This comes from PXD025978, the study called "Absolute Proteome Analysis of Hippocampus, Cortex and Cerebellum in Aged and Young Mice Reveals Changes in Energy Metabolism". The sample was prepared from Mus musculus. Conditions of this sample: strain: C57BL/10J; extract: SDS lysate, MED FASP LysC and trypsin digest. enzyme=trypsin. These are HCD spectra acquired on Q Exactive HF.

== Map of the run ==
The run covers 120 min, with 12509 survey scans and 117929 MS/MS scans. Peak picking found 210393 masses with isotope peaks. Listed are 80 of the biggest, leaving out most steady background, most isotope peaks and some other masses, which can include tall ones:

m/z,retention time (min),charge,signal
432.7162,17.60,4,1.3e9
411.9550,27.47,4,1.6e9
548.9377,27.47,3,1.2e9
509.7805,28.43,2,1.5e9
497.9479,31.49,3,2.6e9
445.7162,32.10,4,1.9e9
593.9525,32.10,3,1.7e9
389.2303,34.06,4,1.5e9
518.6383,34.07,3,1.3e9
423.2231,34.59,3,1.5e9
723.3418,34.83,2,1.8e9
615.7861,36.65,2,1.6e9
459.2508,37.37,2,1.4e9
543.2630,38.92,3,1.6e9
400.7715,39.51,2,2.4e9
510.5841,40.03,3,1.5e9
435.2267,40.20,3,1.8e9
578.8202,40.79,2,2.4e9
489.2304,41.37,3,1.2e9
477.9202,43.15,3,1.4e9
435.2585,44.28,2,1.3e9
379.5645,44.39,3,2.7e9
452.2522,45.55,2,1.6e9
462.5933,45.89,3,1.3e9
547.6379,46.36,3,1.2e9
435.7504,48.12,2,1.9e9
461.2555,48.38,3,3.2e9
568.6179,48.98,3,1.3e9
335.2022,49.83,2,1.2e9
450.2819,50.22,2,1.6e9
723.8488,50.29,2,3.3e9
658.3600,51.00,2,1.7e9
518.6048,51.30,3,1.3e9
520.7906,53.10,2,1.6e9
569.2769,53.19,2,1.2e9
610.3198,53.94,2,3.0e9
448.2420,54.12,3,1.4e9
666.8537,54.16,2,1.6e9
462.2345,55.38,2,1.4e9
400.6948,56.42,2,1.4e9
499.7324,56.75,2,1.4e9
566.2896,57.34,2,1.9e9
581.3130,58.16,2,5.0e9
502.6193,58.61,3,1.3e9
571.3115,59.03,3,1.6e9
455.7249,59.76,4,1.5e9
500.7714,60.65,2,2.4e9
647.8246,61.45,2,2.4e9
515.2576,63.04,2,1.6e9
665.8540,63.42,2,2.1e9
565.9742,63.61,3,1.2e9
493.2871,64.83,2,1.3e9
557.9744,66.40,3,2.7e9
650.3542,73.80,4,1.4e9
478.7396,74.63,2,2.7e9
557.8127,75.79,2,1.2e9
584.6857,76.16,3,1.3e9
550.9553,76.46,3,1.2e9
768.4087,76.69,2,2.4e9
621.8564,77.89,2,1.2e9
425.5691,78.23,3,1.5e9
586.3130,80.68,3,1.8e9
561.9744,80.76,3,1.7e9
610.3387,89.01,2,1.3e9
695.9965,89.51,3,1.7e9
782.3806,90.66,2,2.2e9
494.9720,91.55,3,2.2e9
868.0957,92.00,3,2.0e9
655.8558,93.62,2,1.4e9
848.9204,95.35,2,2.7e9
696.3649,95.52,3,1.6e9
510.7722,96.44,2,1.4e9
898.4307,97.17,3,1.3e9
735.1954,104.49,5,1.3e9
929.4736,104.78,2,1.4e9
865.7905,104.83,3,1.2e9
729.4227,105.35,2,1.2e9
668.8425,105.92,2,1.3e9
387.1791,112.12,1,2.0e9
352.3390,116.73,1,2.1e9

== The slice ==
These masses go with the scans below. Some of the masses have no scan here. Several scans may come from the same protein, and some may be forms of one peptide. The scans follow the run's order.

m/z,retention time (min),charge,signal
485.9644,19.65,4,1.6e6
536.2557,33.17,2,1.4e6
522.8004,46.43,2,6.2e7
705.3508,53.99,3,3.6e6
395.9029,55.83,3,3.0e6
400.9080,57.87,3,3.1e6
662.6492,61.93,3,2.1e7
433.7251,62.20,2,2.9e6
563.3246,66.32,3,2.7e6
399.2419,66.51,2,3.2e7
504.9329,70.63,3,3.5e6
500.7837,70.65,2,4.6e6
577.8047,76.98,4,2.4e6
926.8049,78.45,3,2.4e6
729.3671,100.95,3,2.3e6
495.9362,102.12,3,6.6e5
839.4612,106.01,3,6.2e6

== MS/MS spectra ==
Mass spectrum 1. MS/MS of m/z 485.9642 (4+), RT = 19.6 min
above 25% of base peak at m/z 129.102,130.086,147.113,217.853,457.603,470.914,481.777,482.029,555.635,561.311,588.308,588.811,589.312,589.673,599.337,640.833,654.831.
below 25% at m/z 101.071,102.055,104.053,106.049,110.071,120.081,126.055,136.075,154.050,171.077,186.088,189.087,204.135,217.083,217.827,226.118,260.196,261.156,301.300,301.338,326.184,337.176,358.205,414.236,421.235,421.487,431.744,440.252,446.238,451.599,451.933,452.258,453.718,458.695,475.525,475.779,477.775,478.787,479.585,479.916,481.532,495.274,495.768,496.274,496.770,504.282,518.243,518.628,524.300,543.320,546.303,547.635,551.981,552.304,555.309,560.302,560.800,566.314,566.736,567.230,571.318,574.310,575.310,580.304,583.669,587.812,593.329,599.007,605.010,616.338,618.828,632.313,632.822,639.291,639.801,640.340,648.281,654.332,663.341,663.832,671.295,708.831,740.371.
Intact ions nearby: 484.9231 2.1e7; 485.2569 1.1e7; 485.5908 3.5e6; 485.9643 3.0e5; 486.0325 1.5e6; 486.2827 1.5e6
ID: SEDGHYARTDYAENANK [leaning]
Peaks accounted for:
102.055 immonium E
110.071 immonium H
129.102 y1-H2O
130.086 y1-NH3
136.075 immonium Y
147.113 y1
189.087 a2
217.083 b2
261.156 y2
446.238 y4
458.695 b8(2+)
518.243 y13(3+)
566.736 b10(2+)

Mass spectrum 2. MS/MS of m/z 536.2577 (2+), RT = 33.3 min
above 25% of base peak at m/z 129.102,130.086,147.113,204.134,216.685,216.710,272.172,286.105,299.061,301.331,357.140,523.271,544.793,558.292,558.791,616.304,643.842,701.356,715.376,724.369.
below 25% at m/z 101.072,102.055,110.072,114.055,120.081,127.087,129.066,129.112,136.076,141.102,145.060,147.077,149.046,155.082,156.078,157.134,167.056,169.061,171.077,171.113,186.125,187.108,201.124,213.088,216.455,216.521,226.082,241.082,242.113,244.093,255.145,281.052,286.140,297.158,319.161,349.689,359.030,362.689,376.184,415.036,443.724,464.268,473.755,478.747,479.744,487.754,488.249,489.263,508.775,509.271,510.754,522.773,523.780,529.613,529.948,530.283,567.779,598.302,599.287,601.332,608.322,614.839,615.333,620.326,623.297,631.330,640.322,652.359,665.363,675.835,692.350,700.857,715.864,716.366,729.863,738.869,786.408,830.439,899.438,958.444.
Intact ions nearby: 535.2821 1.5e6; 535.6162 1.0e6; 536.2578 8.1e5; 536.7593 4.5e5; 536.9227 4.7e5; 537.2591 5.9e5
ID: [+42.0106]-AGDAVQSEPR [confident]
Peaks accounted for:
101.072 immonium Q
102.055 immonium E
114.055 b1
129.112 immonium R
171.077 b2
255.145 y2-NH3
272.172 y2
286.105 b3
357.140 b4
488.249 y4
598.302 y5-H2O
599.287 y5-NH3
616.304 y5
715.376 y6
786.408 y7

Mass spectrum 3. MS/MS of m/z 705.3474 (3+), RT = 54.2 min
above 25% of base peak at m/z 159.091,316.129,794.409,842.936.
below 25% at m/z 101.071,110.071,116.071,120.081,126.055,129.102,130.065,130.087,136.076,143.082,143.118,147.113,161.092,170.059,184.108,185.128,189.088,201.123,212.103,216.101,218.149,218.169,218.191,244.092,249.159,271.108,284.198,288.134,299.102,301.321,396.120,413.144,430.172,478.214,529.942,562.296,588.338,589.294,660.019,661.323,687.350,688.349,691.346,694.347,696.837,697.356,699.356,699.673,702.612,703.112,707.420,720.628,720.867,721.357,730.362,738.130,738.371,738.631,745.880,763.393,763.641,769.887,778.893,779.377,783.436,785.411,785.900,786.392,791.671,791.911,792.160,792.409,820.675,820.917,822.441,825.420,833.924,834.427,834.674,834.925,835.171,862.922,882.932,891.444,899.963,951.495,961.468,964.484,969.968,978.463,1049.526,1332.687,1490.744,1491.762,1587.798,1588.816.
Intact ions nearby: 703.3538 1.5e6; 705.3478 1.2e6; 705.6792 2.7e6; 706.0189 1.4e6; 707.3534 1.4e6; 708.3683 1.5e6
ID: WENPPPSNAGLEDFERKK [confident]
Peaks accounted for:
120.081 immonium F
129.102 y1-H2O
130.087 y1-NH3
147.113 y1
159.091 immonium W
184.108 int. NP-CO
212.103 int. NP
244.092 int. EN
288.134 a2
316.129 b2
413.144 b3-NH3
430.172 b3
562.296 y15(3+)
688.349 y12-H2O(2+)
697.356 y12(2+)
699.356 parent-H2O(3+)
699.673 parent-NH3(3+)
707.420 y5
745.880 y13(2+)
785.411 y14-H2O(2+)
785.900 y14-NH3(2+)
794.409 y14(2+)
822.441 y6
833.924 y15-H2O(2+)
834.427 y15-NH3(2+)
842.936 y15(2+)
891.444 y16-NH3(2+)
899.963 y16(2+)
951.495 y7
964.484 y17(2+)
1490.744 y13
1587.798 y14

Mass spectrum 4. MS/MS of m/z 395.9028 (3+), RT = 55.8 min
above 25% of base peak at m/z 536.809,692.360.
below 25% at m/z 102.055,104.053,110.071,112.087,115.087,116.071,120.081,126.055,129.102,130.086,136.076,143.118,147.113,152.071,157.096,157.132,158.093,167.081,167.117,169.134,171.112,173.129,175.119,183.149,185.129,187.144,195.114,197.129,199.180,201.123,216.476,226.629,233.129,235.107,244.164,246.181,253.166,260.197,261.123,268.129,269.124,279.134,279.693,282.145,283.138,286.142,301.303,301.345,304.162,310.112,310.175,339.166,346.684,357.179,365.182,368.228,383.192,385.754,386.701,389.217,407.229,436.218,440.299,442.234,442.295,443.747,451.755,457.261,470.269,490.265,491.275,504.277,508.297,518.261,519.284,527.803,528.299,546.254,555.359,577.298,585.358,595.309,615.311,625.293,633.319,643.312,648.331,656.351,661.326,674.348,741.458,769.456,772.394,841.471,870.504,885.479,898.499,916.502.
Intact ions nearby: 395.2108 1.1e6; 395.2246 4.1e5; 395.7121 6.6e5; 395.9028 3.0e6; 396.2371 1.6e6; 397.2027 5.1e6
ID: LGLLRESLER [confident]
Peaks accounted for:
102.055 immonium E
112.087 immonium R-NH3
143.118 a2
158.093 y1-NH3
171.112 b2
173.129 int. SL-CO
175.119 y1
201.123 int. SL
304.162 y2
386.701 y6-NH3(2+)
440.299 int. GLLR
451.755 y7(2+)
504.277 y4
508.297 y8(2+)
527.803 y9-H2O(2+)
528.299 y9-NH3(2+)
536.809 y9(2+)
615.311 y5-H2O
633.319 y5
741.458 a7
769.456 b7
772.394 y6-NH3
885.479 y7-NH3

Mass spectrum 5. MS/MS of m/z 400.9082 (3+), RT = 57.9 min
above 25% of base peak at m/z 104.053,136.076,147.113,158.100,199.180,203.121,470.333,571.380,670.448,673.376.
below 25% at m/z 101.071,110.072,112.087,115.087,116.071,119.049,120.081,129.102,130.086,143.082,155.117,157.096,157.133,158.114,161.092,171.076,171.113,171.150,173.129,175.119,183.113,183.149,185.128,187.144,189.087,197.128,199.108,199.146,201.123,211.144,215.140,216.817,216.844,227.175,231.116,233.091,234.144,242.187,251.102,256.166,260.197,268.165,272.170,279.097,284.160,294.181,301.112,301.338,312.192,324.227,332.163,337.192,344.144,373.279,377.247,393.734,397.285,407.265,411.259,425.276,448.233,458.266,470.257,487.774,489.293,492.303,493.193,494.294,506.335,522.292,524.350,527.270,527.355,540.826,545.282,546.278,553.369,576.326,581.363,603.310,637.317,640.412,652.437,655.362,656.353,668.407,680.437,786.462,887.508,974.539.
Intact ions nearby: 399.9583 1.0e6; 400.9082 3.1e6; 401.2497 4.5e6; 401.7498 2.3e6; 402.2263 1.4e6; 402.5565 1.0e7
ID: IISTLPSWRK [confident]
Peaks accounted for:
112.087 immonium R-NH3
129.102 y1-H2O
130.086 y1-NH3
147.113 y1
199.180 a2
227.175 b2
294.181 int. TLP-H2O
312.192 int. TLP
337.192 y5(2+)
393.734 y6(2+)
487.774 y8(2+)
489.293 y3
527.270 int. PSWR
576.326 y4
655.362 y5-H2O
656.353 y5-NH3
673.376 y5
786.462 y6
887.508 y7
974.539 y8
Probably co-isolated: MVTPLIK, 2+, precursor 401.25. Ions: b2 231.116, y2 260.197, b3 332.163, y3 373.279, y4 470.333, y5 571.380, y6 670.448

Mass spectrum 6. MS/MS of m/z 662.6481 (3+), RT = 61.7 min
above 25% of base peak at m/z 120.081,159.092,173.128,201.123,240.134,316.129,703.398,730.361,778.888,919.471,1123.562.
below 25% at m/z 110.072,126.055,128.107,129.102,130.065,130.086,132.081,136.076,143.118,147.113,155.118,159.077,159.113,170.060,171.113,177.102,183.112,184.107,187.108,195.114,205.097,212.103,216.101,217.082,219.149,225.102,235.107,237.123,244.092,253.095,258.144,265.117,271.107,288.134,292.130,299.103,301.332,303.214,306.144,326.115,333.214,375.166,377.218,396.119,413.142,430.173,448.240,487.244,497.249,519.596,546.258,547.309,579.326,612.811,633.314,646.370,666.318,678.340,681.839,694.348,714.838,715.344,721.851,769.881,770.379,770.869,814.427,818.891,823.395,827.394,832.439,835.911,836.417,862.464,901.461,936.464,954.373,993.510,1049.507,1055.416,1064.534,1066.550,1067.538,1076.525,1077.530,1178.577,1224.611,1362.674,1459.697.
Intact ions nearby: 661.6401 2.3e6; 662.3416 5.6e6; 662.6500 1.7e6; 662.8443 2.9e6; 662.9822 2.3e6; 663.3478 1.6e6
Relative to scan 3, this peptide measures about 128.10 Da lighter. The peaks in common include that scan's b2, b3 and y1. Shifted by that mass, divided by the ion's charge: scan 3's y5 to 579.326 (y4 here), y6 to 694.348 (y5 here), y7 to 823.395 (y6 here), y12(2+) to 633.314 (y11(2+) here), y13 to 1362.674 (y12 here).
ID: WENPPPSNAGLEDFERK [confident]
Peaks accounted for:
120.081 immonium F
129.102 y1-H2O
130.086 y1-NH3
147.113 y1
159.092 immonium W
288.134 a2
303.214 y2
316.129 b2
413.142 b3-NH3
430.173 b3
497.249 y8(2+)
519.596 y14(3+)
579.326 y4
633.314 y11(2+)
681.839 y12(2+)
694.348 y5
721.851 y13-NH3(2+)
730.361 y13(2+)
769.881 y14-H2O(2+)
770.379 y14-NH3(2+)
778.888 y14(2+)
823.395 y6
827.394 y15-NH3(2+)
835.911 y15(2+)
836.417 y15(2+) isotope
936.464 y7
993.510 y8
1064.534 y9
1178.577 y10
1362.674 y12
1459.697 y13
Probably co-isolated: VTGFSEGVVDSVK, 2+, precursor 662.34. Ions: b2 201.123, b3 258.144, y3 333.214, y4 448.240, y5 547.309, y7 703.398, y8 832.439, y9 919.471, y11 1123.562, y12 1224.611

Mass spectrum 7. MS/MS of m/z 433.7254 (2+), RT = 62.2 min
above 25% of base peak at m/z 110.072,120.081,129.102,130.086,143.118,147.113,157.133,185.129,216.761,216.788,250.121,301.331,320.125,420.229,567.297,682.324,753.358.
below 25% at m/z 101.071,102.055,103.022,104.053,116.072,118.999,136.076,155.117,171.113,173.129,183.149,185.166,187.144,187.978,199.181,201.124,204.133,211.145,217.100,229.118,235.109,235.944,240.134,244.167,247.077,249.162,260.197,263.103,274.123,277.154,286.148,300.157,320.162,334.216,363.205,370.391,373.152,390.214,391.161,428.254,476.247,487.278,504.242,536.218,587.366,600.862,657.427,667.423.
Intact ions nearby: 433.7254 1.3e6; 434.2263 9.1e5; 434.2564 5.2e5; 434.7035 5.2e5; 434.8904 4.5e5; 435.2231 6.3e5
ID: IADFGLCK [confident]
Peaks accounted for:
120.081 immonium F
129.102 y1-H2O
130.086 y1-NH3
143.118 int. GL-CO
147.113 y1
157.133 a2
171.113 int. GL
185.129 b2
217.100 int. LC
235.109 int. DF-CO
250.121 y2
263.103 int. DF
274.123 int. GLC
300.157 b3
320.125 int. DFG
363.205 y3
391.161 int. ADFG
420.229 y4
476.247 a5
504.242 b5
567.297 y5
682.324 y6
753.358 y7

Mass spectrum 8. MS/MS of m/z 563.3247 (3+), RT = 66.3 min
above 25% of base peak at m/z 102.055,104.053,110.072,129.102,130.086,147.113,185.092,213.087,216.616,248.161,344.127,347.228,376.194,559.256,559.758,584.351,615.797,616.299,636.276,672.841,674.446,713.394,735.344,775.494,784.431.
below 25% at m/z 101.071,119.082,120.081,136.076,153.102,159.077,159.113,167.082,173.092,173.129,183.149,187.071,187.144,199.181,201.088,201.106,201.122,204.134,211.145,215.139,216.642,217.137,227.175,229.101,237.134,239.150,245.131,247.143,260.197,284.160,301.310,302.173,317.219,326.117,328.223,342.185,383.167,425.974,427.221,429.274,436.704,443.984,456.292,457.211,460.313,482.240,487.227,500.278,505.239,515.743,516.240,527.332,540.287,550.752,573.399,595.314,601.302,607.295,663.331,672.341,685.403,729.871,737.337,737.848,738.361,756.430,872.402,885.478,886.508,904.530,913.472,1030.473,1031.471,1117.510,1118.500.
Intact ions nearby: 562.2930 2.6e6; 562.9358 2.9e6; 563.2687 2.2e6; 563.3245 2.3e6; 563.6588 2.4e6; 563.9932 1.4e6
ID: VRLSAGEAETTLLVTK [confident]
Peaks accounted for:
102.055 immonium E
120.081 b2-NH3(2+)
129.102 y1-H2O
130.086 y1-NH3
147.113 y1
239.150 b2-NH3
248.161 y2
328.223 int. TLL
347.228 y3
429.274 int. TTLL
456.292 b4
460.313 y4
527.332 b5
573.399 y5
584.351 b6
674.446 y6
685.403 a7
713.394 b7
775.494 y7
784.431 b8
885.478 a9
904.530 y8
913.472 b9

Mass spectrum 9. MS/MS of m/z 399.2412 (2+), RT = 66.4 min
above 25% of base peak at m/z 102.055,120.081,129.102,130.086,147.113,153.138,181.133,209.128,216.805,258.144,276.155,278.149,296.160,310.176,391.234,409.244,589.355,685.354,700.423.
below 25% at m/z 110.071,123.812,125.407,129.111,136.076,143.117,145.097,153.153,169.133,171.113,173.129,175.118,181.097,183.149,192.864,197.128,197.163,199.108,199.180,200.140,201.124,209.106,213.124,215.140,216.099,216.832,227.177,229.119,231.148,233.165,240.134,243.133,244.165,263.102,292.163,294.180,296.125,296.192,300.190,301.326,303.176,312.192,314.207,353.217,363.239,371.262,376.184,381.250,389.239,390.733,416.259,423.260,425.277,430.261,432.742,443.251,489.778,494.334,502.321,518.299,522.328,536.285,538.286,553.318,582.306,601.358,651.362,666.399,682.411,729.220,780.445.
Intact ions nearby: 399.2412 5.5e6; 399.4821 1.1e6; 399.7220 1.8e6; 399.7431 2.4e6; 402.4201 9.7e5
ID: [-17.0265]-QLAIELK [fairly confident]
Peaks accounted for:
102.055 immonium E
129.102 y1-H2O
130.086 y1-NH3
147.113 y1
197.128 a2
278.149 b3-H2O
296.160 b3
381.250 a4
389.239 y3
391.234 b4-H2O
409.244 b4
502.321 y4
538.286 b5

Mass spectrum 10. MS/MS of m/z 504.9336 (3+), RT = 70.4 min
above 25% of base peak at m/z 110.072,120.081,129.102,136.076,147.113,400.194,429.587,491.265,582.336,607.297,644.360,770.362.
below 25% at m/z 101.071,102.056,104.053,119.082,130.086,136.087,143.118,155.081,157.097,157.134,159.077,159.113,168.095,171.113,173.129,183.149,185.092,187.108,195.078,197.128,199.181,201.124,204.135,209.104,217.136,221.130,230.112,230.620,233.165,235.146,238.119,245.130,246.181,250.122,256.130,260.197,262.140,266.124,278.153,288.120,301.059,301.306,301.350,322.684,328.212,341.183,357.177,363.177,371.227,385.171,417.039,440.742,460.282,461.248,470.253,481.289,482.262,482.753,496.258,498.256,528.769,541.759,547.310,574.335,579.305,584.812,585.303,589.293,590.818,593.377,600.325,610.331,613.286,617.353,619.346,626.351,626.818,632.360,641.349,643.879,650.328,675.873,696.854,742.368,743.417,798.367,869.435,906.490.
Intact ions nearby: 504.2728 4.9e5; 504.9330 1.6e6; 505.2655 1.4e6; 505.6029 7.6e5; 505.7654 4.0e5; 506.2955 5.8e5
ID: HAGPPFYVPSAELK [confident]
Peaks accounted for:
102.056 immonium E
110.072 immonium H
120.081 immonium F
129.102 y1-H2O
130.086 y1-NH3
136.076 immonium Y
147.113 y1
155.081 int. GP
157.097 int. PS-CO
159.077 int. SA
185.092 int. PS
197.128 int. VP
209.104 b2
230.620 b5(2+)
238.119 int. PSA-H2O
245.130 int. PF
256.130 int. PSA
260.197 y2
266.124 b3
288.120 int. SAE
322.684 y6(2+)
363.177 b4
371.227 y3-H2O
385.171 int. PSAE
460.282 y4
498.256 int. PSAEL
547.310 y5
579.305 a6
589.293 b6-H2O
607.297 b6
626.351 y6-H2O
644.360 y6
742.368 a7
770.362 b7
869.435 b8
906.490 y8

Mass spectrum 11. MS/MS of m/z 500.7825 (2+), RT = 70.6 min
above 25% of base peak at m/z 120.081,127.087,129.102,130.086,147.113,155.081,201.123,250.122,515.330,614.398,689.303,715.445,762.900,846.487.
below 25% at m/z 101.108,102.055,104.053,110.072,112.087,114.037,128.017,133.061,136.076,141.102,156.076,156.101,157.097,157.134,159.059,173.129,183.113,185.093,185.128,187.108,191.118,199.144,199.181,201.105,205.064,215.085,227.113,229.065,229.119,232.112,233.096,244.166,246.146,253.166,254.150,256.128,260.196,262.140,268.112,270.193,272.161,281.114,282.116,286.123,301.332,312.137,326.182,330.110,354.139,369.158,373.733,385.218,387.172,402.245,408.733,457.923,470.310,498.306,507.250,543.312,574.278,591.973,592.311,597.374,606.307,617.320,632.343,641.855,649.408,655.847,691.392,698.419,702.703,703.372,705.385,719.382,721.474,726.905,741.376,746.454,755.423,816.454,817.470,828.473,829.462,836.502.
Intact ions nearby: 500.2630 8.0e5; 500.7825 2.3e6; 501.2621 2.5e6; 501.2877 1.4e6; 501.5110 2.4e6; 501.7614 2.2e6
ID: GPMTVLRLN [confident]
Peaks accounted for:
104.053 immonium M
112.087 immonium R-NH3
127.087 a2
133.061 y1
155.081 b2
229.119 y2-NH3
246.146 y2
268.112 b3-H2O
286.123 b3
369.158 b4-H2O
385.218 y3-NH3
387.172 b4
402.245 y3
470.310 int. TVLR
498.306 y4-NH3
515.330 y4
597.374 y5-NH3
614.398 y5
698.419 y6-NH3
715.445 y6
755.423 b7
828.473 y7-H2O
829.462 y7-NH3
846.487 y7

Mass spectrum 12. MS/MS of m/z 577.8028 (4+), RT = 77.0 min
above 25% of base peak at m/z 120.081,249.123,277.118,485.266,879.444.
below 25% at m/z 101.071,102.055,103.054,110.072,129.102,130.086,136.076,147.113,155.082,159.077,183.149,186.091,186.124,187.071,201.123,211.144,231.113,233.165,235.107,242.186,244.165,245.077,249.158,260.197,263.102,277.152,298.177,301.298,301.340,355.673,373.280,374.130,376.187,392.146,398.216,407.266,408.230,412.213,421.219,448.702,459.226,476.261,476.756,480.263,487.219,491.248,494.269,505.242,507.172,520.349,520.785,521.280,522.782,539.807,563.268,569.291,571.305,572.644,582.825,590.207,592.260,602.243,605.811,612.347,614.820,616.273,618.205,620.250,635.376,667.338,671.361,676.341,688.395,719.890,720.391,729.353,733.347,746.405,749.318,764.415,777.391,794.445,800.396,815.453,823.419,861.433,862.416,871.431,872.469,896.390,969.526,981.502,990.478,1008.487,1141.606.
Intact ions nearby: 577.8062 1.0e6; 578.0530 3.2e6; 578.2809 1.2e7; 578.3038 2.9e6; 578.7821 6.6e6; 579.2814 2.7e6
ID: FETQLKTLCQFPETLLGDPK [doubtful]
Peaks accounted for:
101.071 immonium Q
102.055 immonium E
120.081 immonium F
129.102 y1-H2O
130.086 y1-NH3
147.113 y1
242.186 int. LK
244.165 y2
249.123 a2
277.118 b2
476.261 y9-H2O(2+)
476.756 y9-NH3(2+)
485.266 y9(2+)
872.469 y8
969.526 y9

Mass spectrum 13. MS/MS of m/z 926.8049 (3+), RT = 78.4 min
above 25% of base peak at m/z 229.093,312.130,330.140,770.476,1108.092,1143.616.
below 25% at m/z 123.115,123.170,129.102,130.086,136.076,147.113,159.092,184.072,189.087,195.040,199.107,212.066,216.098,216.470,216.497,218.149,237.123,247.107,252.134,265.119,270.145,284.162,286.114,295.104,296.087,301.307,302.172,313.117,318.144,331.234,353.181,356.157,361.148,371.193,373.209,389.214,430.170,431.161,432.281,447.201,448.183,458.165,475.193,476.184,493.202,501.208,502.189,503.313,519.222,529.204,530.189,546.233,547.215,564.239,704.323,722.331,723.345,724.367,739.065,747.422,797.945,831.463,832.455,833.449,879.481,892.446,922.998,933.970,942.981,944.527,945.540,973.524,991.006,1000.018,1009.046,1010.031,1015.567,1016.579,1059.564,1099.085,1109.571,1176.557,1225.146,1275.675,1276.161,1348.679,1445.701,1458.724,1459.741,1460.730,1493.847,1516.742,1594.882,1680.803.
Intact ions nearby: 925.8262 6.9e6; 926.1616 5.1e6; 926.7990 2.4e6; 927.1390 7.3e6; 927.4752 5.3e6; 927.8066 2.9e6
ID: NNTYAPTATSYTPNLARGDPGLATIAK [confident]
Peaks accounted for:
129.102 y1-H2O
130.086 y1-NH3
136.076 immonium Y
147.113 y1
189.087 int. TS
199.107 int. PT
212.066 b2-NH3
216.098 int. NT
218.149 y2
229.093 b2
237.123 int. TY-CO
247.107 int. TY-H2O
252.134 int. APT-H2O
265.119 int. TY
270.145 int. APT
312.130 b3-H2O
313.117 b3-NH3
330.140 b3
331.234 y3
371.193 int. PTAT
432.281 y4
475.193 b4-H2O
476.184 b4-NH3
493.202 b4
503.313 y5
546.233 b5-H2O
547.215 b5-NH3
564.239 b5
747.422 y15(2+)
770.476 y8
797.945 y16(2+)
879.481 y17(2+)
922.998 y18(2+)
973.524 y19(2+)
1000.018 y20-H2O(2+)
1009.046 y20(2+)
1059.564 y21(2+)
1099.085 y22-H2O(2+)
1108.092 y22(2+)
1143.616 y23(2+)
1225.146 y24(2+)
1275.675 y25(2+)
1493.847 y15
1594.882 y16
1680.803 b16

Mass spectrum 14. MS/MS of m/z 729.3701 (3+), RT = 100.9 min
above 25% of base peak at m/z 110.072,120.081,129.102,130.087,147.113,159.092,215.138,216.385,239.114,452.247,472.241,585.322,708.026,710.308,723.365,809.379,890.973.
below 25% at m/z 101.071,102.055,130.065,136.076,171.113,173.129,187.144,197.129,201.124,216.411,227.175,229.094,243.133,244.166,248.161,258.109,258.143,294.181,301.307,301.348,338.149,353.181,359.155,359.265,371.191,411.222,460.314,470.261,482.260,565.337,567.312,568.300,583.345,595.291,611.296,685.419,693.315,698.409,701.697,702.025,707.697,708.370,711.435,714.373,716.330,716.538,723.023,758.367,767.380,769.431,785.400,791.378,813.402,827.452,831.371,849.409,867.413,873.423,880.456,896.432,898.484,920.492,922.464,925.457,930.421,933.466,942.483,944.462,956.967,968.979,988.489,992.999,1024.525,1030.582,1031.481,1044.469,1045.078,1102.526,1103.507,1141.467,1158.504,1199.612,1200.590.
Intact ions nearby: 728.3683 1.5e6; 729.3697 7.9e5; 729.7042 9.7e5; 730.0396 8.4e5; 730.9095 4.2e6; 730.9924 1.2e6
ID: not identified

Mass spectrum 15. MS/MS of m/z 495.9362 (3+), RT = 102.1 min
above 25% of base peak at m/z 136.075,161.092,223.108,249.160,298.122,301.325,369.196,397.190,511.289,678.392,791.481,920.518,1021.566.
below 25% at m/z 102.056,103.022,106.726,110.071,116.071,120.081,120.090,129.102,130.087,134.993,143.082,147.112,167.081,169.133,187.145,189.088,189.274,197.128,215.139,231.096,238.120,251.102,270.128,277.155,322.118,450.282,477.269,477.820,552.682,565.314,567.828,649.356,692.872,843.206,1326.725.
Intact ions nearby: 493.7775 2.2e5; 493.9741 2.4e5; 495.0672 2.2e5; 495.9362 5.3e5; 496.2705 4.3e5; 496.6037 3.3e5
ID: TSYLTELIDRFK [confident]
Peaks accounted for:
102.056 immonium E
120.081 immonium F
129.102 y1-H2O
130.087 y1-NH3
136.075 immonium Y
147.112 y1
161.092 a2
187.145 int. LT-CO
189.088 b2
197.128 int. LT-H2O
215.139 int. LT
223.108 int. SY-CO
231.096 int. TE
251.102 int. SY
277.155 y2-NH3
450.282 y3
511.289 y8(2+)
565.314 y4
567.828 y9(2+)
649.356 y10(2+)
678.392 y5
692.872 y11(2+)
791.481 y6
920.518 y7
1021.566 y8

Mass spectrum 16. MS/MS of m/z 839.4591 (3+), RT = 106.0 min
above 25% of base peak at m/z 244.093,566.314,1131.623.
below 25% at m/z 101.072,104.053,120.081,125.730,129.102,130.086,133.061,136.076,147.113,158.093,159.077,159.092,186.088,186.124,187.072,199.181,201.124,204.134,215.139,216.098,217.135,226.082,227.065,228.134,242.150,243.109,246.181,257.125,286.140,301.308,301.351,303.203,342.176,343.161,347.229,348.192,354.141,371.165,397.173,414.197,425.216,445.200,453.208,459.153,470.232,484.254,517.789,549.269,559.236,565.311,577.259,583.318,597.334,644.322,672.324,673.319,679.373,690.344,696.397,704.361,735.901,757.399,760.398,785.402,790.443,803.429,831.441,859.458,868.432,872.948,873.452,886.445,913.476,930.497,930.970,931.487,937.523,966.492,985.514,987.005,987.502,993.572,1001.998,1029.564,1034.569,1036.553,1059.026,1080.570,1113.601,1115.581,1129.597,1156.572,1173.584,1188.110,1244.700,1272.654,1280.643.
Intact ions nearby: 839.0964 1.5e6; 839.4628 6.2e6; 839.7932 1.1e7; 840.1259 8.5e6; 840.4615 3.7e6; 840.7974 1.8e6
ID: DQVAYLIQQNVIPPFCNLLTVK [confident]
Peaks accounted for:
101.072 immonium Q
120.081 immonium F
129.102 y1-H2O
130.086 y1-NH3
136.076 immonium Y
147.113 y1
201.124 int. TV
215.139 int. LT
216.098 a2
226.082 b2-H2O
227.065 b2-NH3
228.134 int. QV
242.150 int. IQ
243.109 int. QN
244.093 b2
246.181 y2
257.125 int. QQ
342.176 int. QNV
343.161 b3
347.229 y3
348.192 int. AYL
371.165 int. QQN
397.173 b4-NH3
414.197 b4
470.232 int. QQNV
484.254 int. IQQN
517.789 y9(2+)
549.269 a5
559.236 int. PPFCN
566.314 y10(2+)
577.259 b5
673.319 b6-NH3
690.344 b6
790.443 y7
803.429 b7
913.476 b8-H2O
931.487 b8
937.523 y8
1034.569 y9
1113.601 y10-H2O
1131.623 y10
1156.572 b10-NH3
1173.584 b10
1244.700 y11
1272.654 b11

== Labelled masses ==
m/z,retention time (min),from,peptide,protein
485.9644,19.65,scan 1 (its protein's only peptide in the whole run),SEDGHYARTDYAENANK (uncertain),"Tmeff2, if the peptide is right (rests on one peptide)"
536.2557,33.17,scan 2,[+42.0106]-AGDAVQSEPR,Pkn1
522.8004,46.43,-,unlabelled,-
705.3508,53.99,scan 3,WENPPPSNAGLEDFERKK,Prkacb
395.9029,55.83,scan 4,LGLLRESLER,Pkn1
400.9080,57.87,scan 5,IISTLPSWRK,Dapk1
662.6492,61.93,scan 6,WENPPPSNAGLEDFERK,Prkacb
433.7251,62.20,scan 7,IADFGLCK,Pkn1 (or a close relative)
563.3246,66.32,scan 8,VRLSAGEAETTLLVTK,Mios
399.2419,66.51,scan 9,[-17.0265]-QLAIELK,Pkn1
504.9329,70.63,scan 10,HAGPPFYVPSAELK,Tpmt
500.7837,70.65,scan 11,GPMTVLRLN,Gabra1
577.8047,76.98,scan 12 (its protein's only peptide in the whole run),FETQLKTLCQFPETLLGDPK (only a guess),"Kcna3, if the peptide is right (rests on one peptide)"
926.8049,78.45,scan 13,NNTYAPTATSYTPNLARGDPGLATIAK,Gabra1
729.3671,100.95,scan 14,unlabelled,-
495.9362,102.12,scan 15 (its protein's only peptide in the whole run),TSYLTELIDRFK,Stk26 (rests on one peptide)
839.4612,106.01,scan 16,DQVAYLIQQNVIPPFCNLLTVK,Kpna4

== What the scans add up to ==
- Scans 2, 4, 7 and 9: 4 peptides of Serine/threonine-protein kinase N1 (Pkn1, P70268). These scans cover residues 2-11, 134-140, 267-276 and 760-767 of its 946 residues. 1 of the peptides could also come from a close relative.
- Scans 3 and 6: 2 peptides of cAMP-dependent protein kinase catalytic subunit beta (Prkacb, P68181). These scans cover residues 31-48 of its 351 residues.
- Scans 11 and 13: 2 peptides of Gamma-aminobutyric acid receptor subunit alpha-1 (Gabra1, P62812). These scans cover residues 105-113 and 364-390 of its 455 residues.